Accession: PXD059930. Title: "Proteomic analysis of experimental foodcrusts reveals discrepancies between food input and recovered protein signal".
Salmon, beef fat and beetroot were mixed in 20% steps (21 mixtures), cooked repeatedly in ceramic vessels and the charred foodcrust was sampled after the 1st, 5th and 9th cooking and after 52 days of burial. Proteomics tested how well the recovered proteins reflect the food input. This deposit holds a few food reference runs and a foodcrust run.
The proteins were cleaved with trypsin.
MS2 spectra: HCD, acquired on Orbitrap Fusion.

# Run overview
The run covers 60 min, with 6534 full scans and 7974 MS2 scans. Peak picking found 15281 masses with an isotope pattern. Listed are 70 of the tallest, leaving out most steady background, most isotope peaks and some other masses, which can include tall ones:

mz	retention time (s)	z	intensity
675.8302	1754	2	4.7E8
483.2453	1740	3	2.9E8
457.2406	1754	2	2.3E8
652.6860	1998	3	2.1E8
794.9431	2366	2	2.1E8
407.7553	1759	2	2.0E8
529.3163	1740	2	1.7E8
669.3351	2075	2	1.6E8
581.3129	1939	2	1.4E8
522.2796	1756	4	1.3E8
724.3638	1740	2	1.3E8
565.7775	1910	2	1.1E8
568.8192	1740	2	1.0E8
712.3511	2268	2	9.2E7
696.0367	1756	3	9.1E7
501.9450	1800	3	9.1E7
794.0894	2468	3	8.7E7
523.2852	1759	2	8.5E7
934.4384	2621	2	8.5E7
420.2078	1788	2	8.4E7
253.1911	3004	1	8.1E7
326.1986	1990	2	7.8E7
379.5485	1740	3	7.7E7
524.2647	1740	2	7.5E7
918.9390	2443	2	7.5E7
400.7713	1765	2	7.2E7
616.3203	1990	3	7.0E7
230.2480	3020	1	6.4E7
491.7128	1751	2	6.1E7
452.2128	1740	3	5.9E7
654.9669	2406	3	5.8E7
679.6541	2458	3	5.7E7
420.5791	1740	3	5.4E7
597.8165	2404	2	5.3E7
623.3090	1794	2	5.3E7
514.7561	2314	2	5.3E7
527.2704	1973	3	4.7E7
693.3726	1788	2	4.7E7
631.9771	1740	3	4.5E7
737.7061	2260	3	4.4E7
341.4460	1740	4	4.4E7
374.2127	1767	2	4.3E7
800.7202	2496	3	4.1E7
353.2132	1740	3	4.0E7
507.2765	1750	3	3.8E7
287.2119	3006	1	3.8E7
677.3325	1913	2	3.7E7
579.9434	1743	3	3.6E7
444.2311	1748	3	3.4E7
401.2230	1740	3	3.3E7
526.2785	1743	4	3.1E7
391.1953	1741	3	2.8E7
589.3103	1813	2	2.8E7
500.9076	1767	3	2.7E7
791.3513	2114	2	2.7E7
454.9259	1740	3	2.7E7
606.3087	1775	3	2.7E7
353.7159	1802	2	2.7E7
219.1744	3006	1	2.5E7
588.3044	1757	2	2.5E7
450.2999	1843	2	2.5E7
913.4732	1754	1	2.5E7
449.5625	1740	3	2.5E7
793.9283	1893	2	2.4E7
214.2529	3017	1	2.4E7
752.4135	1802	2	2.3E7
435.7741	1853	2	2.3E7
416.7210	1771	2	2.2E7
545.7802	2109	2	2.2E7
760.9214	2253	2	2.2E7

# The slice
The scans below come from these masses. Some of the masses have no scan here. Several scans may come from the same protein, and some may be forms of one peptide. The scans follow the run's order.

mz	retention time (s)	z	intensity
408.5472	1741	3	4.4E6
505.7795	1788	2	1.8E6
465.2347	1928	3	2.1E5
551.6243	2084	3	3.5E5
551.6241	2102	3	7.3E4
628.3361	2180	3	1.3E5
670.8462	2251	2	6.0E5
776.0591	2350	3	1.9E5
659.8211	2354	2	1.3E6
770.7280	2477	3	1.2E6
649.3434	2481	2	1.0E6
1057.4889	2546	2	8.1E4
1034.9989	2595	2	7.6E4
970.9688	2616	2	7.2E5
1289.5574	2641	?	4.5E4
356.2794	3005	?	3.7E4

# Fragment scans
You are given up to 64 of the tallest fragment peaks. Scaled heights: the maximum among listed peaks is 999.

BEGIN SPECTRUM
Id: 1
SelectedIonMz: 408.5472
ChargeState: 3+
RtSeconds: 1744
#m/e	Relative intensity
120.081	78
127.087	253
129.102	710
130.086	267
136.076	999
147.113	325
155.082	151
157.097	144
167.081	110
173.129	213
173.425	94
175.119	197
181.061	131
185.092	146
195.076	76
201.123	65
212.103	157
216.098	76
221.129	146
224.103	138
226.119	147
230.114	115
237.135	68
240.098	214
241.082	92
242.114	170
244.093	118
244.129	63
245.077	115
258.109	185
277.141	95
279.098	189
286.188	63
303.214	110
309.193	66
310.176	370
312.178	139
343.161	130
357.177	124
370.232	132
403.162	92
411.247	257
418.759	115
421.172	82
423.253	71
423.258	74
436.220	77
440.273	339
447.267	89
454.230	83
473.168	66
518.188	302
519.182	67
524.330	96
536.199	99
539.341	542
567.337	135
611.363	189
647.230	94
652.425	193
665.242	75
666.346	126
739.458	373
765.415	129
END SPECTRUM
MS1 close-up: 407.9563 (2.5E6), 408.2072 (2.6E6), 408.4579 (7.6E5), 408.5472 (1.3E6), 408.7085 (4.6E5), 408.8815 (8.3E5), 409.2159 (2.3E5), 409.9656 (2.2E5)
Peptide call: SQDKVNELYK
Certainty: high, 99%
Alternative assignments: none in contention
Peak assignments:
129.102: y1-H2O+
130.086: y1-NH3+
136.076: immonium Y
147.113: y1+
216.098: b2+
230.114: b4++
310.176: y2+
343.161: internal-VNE
357.177: internal-NEL
423.258: y3+
666.346: y5+
765.415: y6+

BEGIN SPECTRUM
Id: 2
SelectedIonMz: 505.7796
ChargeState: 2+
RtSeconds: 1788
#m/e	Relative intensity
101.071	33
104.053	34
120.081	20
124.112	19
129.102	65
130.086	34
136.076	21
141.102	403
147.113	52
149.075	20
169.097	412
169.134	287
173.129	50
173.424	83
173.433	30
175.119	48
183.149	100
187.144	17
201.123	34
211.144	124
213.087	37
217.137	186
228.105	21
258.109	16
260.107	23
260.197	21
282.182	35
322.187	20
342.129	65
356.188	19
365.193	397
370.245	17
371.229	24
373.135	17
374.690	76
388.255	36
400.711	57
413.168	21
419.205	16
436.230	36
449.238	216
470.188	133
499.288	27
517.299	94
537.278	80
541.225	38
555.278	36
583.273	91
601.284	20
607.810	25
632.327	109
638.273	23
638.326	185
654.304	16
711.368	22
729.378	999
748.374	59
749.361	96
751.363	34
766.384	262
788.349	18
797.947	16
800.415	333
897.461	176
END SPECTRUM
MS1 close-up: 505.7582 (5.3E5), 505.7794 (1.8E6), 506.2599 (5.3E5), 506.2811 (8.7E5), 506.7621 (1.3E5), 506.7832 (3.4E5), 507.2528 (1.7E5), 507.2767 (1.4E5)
Peptide call: IPAPDEQLK
Certainty: high, 99%
Alternative assignments: none in contention
Peak assignments:
101.071: immonium Q
129.102: y1-H2O+
130.086: y1-NH3+
141.102: internal-PA-CO
147.113: y1+
169.097: internal-PA
183.149: a2+
211.144: b2+
213.087: internal-PD
258.109: internal-EQ
260.197: y2+
282.182: b3+
342.129: internal-PDE
356.188: y6-H2O++
365.193: y6++
370.245: y3-H2O+
371.229: y3-NH3+
373.135: internal-DEQ
388.255: y3+
400.711: y7++
413.168: internal-APDE
449.238: y8++
470.188: internal-PDEQ
499.288: y4-H2O+
517.299: y4+
583.273: internal-PDEQL
632.327: y5+
711.368: y6-H2O+
729.378: y6+
751.363: b7+
800.415: y7+
897.461: y8+

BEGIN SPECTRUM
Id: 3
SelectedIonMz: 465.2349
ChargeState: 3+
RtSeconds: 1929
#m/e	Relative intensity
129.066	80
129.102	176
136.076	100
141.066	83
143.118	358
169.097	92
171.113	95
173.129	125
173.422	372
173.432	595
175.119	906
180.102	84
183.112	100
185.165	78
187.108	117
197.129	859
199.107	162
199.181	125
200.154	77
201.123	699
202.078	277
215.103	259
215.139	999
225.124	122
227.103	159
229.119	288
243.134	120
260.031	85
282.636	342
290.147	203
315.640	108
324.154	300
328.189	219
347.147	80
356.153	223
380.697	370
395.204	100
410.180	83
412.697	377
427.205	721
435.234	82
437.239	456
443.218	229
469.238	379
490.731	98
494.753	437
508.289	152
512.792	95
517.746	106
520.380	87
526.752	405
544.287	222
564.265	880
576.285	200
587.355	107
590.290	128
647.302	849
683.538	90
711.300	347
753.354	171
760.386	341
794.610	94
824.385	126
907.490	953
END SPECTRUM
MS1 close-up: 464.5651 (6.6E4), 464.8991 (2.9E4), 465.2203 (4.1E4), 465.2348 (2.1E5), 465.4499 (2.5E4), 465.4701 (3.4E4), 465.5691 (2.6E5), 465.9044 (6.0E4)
Peptide call: ELVDLLM(ox)HHDR
Certainty: high, 99%
Alternative assignments: none in contention
Peak assignments:
175.119: y1+
215.139: a2+
225.124: b2-H2O+
243.134: b2+
282.636: y4++
290.147: y2+
324.154: y5-CH4SO++
328.189: internal-LVD
347.147: y5-H2O++
356.153: y5++
380.697: y6-CH4SO++
410.180: y3-NH3+
412.697: y6++
427.205: y3+
437.239: y7-CH4SO++
469.238: y7++
494.753: y8-CH4SO++
517.746: y8-H2O++
526.752: y8++
544.287: y9-CH4SO++
564.265: y4+
576.285: y9++
647.302: y5-CH4SO+
711.300: y5+
760.386: y6-CH4SO+
824.385: y6+

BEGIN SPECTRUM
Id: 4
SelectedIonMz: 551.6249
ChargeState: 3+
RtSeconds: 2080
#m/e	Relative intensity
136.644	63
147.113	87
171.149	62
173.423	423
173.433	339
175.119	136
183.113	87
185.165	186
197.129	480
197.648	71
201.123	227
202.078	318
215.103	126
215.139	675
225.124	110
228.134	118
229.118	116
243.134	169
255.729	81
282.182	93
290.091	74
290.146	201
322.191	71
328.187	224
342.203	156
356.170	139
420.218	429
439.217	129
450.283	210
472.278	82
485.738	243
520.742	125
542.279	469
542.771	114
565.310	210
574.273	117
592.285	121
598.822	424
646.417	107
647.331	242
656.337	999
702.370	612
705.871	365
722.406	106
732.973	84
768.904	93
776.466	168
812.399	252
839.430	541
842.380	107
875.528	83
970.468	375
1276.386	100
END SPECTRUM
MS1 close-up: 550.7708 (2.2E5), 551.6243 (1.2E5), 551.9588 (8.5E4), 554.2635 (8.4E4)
Against scan 3, the neutral mass is about 259.17 Da heavier. The peaks in common include that scan's b2+. Moved by the same mass, divided by the ion's charge: scan 3's y5+ to 970.468 (y7+ here), y5++ to 485.738 (y7++ here), y6++ to 542.279 (y8++ here), y7++ to 598.822 (y9++ here), y8++ to 656.337 (y10++ here).
Peptide call: ELVDLLMHHDRFK
Certainty: high, 99%
Alternative assignments: none in contention
Peak assignments:
147.113: y1+
201.123: internal-DL-CO
215.103: internal-VD
215.139: a2+
225.124: b2-H2O+
229.118: internal-DL
243.134: b2+
328.187: internal-LVD
342.203: b3+
420.218: y6++
439.217: b4-H2O+
450.283: y3+
485.738: y7++
542.279: y8++
565.310: y4+
598.822: y9++
647.331: y10-H2O++
656.337: y10++
702.370: y5+
705.871: y11++
839.430: y6+
970.468: y7+

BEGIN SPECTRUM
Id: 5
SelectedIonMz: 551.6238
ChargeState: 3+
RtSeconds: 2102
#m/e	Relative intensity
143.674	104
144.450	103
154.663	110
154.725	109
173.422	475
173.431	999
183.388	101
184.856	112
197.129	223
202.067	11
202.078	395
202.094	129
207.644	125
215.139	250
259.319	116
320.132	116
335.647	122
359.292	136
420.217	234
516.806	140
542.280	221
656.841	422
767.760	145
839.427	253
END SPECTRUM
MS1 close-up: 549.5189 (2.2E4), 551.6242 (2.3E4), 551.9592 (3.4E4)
Same precursor as scan 4 and at about the same time. Recurring here: that scan's y6+, y6++ and y8++.
Peptide call: ELVDLLMHHDRFK
Certainty: low, 60%
Alternative assignments: none in contention
Peak assignments:
215.139: a2+
420.217: y6++
542.280: y8++
839.427: y6+

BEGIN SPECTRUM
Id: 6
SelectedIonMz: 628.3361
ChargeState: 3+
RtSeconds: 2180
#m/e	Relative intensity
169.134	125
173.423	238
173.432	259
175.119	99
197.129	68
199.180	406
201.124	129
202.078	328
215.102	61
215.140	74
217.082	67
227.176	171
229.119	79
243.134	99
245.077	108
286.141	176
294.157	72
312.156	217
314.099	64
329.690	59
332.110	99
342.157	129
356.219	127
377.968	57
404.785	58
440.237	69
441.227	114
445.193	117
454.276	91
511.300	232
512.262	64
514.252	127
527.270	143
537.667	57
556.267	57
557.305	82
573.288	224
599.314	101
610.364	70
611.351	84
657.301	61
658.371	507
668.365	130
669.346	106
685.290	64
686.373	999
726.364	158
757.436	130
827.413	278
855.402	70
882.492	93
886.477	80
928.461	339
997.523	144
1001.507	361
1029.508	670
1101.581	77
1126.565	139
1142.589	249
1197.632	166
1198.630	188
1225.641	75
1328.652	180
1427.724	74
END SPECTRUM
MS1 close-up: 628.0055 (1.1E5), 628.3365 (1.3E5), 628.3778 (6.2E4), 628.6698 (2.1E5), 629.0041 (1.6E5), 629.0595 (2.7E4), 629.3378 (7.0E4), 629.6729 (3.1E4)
Peptide call: KIDSELPVDEVFGHVAK
Certainty: high, 99%
Alternative assignments: none in contention
Peak assignments:
201.124: y2-NH3+
294.157: internal-GHV
312.156: internal-PVD
314.099: internal-DSE-H2O
329.690: y6++
332.110: internal-DSE
342.157: internal-FGH
441.227: internal-VFGH
445.193: internal-IDSE
454.276: y4+
511.300: y5+
556.267: b5-NH3+
573.288: b5+
599.314: y11++
658.371: y6+
668.365: b6-H2O+
669.346: b6-NH3+
686.373: b6+
757.436: y7+
882.492: b8+
886.477: y8+
997.523: b9+
1001.507: y9+
1126.565: b10+
1197.632: y11+
1198.630: y11+ M+1
1225.641: b11+
Probable second peptide in the scan: IIEVVDAITTTAQSHQR (3+), giving y1+ 175.119, b2+ 227.176, b3+ 356.219, y3+ 440.237, y4+ 527.270, y6+ 726.364, y7+ 827.413, y8+ 928.461, y9+ 1029.508, y10+ 1142.589, y12+ 1328.652, y13+ 1427.724

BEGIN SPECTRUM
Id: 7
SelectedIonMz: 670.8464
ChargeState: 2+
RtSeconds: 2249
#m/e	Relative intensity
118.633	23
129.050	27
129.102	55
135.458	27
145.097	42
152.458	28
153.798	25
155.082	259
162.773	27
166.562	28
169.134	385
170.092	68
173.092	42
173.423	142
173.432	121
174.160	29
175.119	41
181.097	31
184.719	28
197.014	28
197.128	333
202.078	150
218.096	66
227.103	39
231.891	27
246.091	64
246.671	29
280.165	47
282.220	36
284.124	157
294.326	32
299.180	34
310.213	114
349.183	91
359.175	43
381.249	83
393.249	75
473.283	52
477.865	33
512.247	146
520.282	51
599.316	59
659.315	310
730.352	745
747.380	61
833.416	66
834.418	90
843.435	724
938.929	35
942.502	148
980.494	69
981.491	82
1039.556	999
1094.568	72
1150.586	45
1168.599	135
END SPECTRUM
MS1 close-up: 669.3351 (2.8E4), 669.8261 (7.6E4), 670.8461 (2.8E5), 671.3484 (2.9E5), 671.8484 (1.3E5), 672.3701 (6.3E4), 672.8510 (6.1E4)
Peptide call: ATEPVIAFYSSR
Certainty: high, 99%
Alternative assignments: none in contention
Peak assignments:
145.097: a2+
155.082: b2-H2O+
169.134: internal-PV-CO
173.092: b2+
175.119: y1+
197.128: internal-PV
227.103: internal-EP
284.124: b3-H2O+
310.213: internal-PVI
349.183: y3+
381.249: internal-PVIA
512.247: y4+
520.282: y9++
659.315: y5+
730.352: y6+
843.435: y7+
942.502: y8+
1039.556: y9+
1150.586: y10-H2O+
1168.599: y10+

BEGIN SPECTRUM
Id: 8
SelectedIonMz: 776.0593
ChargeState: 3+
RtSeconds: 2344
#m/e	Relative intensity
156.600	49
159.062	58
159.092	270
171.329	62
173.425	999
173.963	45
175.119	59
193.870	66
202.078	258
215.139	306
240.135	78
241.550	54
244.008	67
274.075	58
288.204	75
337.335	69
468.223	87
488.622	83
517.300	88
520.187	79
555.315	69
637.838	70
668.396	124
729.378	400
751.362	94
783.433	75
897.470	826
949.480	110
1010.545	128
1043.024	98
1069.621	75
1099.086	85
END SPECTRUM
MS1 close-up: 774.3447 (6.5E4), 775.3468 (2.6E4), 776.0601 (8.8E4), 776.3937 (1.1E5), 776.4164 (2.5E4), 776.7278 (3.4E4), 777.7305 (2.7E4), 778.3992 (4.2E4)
Compared with scan 2, the neutral mass is about 1315.61 Da heavier. Shared peaks include that scan's y4+, y6+ and y8+.
Peptide call: EIWGM(ox)EPSLEKIPAPDEQLK
Certainty: fairly high, 90%
Alternative assignments: none in contention
Peak assignments:
159.092: immonium W
215.139: a2+
468.223: b4-H2O+
517.300: y4+
520.187: internal-WGM(ox)E
555.315: internal-PSLEK
668.396: internal-PSLEKI
729.378: y6+
897.470: y8+
949.480: y17++
1010.545: y9+
1099.086: y19++

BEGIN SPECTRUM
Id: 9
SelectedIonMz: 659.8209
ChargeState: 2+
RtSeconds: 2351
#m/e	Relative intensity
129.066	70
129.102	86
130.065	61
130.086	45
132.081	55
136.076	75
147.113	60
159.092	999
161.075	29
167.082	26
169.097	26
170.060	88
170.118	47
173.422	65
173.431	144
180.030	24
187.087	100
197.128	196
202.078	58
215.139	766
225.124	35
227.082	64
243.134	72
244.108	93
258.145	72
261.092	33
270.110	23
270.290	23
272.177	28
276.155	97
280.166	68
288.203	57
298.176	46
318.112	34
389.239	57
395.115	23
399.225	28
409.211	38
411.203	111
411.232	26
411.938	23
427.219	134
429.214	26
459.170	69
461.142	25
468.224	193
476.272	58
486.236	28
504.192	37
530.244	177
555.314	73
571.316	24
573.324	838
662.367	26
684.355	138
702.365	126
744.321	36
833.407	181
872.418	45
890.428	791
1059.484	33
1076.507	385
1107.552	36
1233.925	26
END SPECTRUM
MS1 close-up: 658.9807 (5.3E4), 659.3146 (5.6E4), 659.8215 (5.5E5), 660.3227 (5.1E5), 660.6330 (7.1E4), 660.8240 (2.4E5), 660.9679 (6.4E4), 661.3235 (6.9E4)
Peptide call: EIWGMEPSLEK
Certainty: high, 99%
Alternative assignments: none in contention
Peak assignments:
129.102: y1-H2O+
130.086: y1-NH3+
147.113: y1+
159.092: immonium W
215.139: a2+
225.124: b2-H2O+
243.134: b2+
244.108: internal-WG
258.145: y2-H2O+
261.092: internal-ME
276.155: y2+
280.166: internal-PSL-H2O
298.176: internal-PSL
318.112: internal-GME
389.239: y3+
411.203: b3-H2O+
427.219: internal-EPSL
429.214: b3+
468.224: b4-H2O+
476.272: y4+
486.236: b4+
504.192: internal-WGME
530.244: y9-NH3++
555.314: y5-H2O+
573.324: y5+
684.355: y6-H2O+
702.365: y6+
833.407: y7+
872.418: y8-H2O+
890.428: y8+
1059.484: y9-NH3+
1076.507: y9+

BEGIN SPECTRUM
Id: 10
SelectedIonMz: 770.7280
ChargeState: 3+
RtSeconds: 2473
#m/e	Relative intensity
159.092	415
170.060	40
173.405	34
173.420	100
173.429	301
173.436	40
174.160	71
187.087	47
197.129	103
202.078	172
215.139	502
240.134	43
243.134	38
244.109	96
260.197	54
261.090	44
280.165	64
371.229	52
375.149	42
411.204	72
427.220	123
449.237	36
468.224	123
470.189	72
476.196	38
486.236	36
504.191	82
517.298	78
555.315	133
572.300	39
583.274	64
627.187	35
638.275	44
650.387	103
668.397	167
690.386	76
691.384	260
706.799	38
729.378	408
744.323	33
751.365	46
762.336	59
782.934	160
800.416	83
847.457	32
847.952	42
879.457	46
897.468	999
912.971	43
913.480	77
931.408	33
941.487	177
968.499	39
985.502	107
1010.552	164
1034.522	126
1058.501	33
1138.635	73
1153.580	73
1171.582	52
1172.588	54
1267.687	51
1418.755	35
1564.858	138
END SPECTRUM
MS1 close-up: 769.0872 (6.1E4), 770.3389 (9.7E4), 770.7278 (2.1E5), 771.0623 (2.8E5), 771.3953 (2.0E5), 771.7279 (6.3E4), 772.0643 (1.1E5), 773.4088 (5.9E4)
Against scan 8, the neutral mass is about 15.99 Da lighter. The peaks in common include scan 8's y4+, y6+, y8+ and y9+. Shifted by that mass, divided by the ion's charge: scan 8's y17++ to 941.487.
Peptide call: EIWGMEPSLEKIPAPDEQLK
Certainty: high, 99%
Alternative assignments: none in contention
Peak assignments:
159.092: immonium W
215.139: a2+
243.134: b2+
244.109: internal-WG
260.197: y2+
261.090: internal-ME
371.229: y3-NH3+
375.149: internal-WGM
411.204: b3-H2O+
427.220: internal-EPSL
449.237: y8++
468.224: b4-H2O+
470.189: internal-PDEQ
486.236: b4+
504.191: internal-WGME
517.298: y4+
555.315: internal-PSLEK
583.274: internal-PDEQL
638.275: internal-PAPDEQ
668.397: internal-PSLEKI
729.378: y6+
782.934: y14++
800.416: y7+
847.457: y15++
847.952: y15++ M+1
879.457: y8-H2O+
897.468: y8+
912.971: y16++
913.480: y16++ M+1
941.487: y17++
1010.552: y9+
1034.522: y18++
1267.687: y11+
1564.858: y14+

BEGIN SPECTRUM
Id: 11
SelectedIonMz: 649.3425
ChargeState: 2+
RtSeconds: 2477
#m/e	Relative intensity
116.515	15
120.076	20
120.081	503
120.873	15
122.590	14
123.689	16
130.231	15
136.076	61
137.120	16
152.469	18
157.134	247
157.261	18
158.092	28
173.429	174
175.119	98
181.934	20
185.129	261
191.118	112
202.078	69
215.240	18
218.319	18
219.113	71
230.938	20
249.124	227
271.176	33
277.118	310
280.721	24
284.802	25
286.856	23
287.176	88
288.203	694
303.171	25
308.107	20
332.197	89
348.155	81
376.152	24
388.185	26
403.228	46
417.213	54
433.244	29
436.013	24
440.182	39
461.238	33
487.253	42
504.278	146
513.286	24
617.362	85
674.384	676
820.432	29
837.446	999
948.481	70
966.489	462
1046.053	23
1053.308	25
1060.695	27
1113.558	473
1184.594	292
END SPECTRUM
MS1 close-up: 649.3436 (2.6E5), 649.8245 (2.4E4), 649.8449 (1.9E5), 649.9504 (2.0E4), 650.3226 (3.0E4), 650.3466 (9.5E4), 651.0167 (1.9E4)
Peptide call: IAFEYGITDLR
Certainty: high, 99%
Alternative assignments: none in contention
Peak assignments:
120.081: immonium F
136.076: immonium Y
157.134: a2+
158.092: y1-NH3+
175.119: y1+
185.129: b2+
191.118: internal-AF-CO
219.113: internal-AF
249.124: internal-FE-CO
271.176: y2-NH3+
277.118: internal-FE
288.203: y2+
332.197: b3+
348.155: internal-AFE
403.228: y3+
433.244: a4+
440.182: internal-FEY
461.238: b4+
487.253: y4-NH3+
504.278: y4+
617.362: y5+
674.384: y6+
837.446: y7+
948.481: y8-H2O+
966.489: y8+
1113.558: y9+
1184.594: y10+

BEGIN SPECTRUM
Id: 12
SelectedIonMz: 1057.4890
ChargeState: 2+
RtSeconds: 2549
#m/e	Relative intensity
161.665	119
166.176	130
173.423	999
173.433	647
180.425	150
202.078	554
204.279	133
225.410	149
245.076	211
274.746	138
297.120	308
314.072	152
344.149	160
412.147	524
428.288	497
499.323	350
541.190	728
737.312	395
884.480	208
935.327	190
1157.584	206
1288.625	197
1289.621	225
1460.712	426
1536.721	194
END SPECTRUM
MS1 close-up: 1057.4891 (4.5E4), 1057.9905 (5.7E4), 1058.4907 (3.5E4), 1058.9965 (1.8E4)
Peptide call: unassigned

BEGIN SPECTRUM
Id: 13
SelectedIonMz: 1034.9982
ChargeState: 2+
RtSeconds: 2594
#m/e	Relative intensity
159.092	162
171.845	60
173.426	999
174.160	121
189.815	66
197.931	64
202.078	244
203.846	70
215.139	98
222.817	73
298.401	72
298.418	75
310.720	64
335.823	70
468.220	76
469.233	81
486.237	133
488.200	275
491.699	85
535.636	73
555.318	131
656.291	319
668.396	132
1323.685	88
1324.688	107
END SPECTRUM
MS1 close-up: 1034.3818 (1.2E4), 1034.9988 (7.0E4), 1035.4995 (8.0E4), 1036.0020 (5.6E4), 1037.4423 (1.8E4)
Relative to scan 10, the neutral mass is about 241.18 Da lighter. Recurring here: that scan's b4+. Moved by the same mass: scan 10's y6+ to 488.200 (y4+ here), y8+ to 656.291 (y6+ here), y14+ to 1323.685 (y12+ here).
Peptide call: EIWGMEPSLEKIPAPDEQ
Certainty: low, 60%
Alternative assignments: none in contention
Peak assignments:
159.092: immonium W
215.139: a2+
468.220: b4-H2O+
486.237: b4+
488.200: y4+
555.318: internal-PSLEK
656.291: y6+
668.396: internal-PSLEKI
1323.685: y12+
1324.688: y12+ M+1

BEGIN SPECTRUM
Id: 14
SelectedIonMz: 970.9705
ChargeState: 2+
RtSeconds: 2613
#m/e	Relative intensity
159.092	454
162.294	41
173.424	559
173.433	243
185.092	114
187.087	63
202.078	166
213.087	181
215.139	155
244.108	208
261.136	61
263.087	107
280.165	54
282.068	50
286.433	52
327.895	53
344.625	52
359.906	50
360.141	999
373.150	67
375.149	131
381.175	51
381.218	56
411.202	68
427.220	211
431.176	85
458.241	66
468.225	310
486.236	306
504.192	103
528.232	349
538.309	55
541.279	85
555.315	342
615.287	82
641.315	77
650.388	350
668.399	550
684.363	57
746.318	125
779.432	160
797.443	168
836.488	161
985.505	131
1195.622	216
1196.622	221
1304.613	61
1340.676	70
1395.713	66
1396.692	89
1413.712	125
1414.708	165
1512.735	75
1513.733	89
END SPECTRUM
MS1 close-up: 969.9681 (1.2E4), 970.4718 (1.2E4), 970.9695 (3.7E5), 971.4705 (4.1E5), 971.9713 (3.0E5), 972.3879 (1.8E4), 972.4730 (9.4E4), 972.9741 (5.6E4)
Relative to scan 10, the neutral mass is about 369.24 Da lighter. Recurring here: scan 10's b4+. Shifted by that mass: scan 10's y6+ to 360.141 (y3+ here), y7+ to 431.176 (y4+ here), y8+ to 528.232 (y5+ here), y9+ to 641.315 (y6+ here), y14+ to 1195.622 (y11+ here).
Peptide call: EIWGMEPSLEKIPAPDE
Certainty: high, 99%
Alternative assignments: none in contention
Peak assignments:
159.092: immonium W
185.092: internal-PS
213.087: internal-PD
215.139: a2+
244.108: internal-WG
263.087: y2+
360.141: y3+
375.149: internal-WGM
381.175: internal-PAPD
411.202: b3-H2O+
427.220: internal-EPSL
431.176: y4+
458.241: a4+
468.225: b4-H2O+
486.236: b4+
504.192: internal-WGME
528.232: y5+
541.279: y10-NH3++
555.315: internal-PSLEK
641.315: y6+
668.399: internal-PSLEKI
746.318: b6+
1195.622: y11+
1196.622: y11+ M+1
1396.692: b12-NH3+
1413.712: b12+
1414.708: b12+ M+1
1512.735: y14+
1513.733: y14+ M+1

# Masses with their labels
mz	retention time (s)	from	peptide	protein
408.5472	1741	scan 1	SQDKVNELYK	pygma
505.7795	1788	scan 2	IPAPDEQLK	pygma
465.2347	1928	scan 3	ELVDLLM(ox)HHDR	pygma
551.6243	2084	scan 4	ELVDLLMHHDRFK	pygma
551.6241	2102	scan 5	ELVDLLMHHDRFK (uncertain)	pygma, if the peptide is right
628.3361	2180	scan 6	KIDSELPVDEVFGHVAK	Adenylate kinase isoenzyme 1 (A0ABM3FAL5)
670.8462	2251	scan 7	ATEPVIAFYSSR	Adenylate kinase isoenzyme 1 (A0ABM3FAL5)
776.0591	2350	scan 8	EIWGM(ox)EPSLEKIPAPDEQLK	pygma
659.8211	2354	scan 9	EIWGMEPSLEK	pygma
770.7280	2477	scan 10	EIWGMEPSLEKIPAPDEQLK	pygma
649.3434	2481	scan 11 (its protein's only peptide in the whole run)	IAFEYGITDLR	Myosin-binding protein C, slow-type isoform X1 (A0ABM3F3Y5) (rests on one peptide)
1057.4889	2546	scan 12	unknown	-
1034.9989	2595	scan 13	EIWGMEPSLEKIPAPDEQ (uncertain)	pygma, if the peptide is right
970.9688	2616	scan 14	EIWGMEPSLEKIPAPDE	pygma
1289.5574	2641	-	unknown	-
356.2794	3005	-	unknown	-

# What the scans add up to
- Scans 1, 2, 3, 4, 8, 9, 10 and 14: 7 peptides of Alpha-1,4 glucan phosphorylase (pygma, B5DG55, Salmo salar). These scans cover residues 762-774, 785-794 and 825-844 of its 844 residues. Scans 5 and 13 may belong here too.
- Scans 6 and 7: 2 peptides of Adenylate kinase isoenzyme 1 (LOC100194622, A0ABM3FAL5, Salmo salar). These scans cover residues 170-181 and 186-202 of its 208 residues.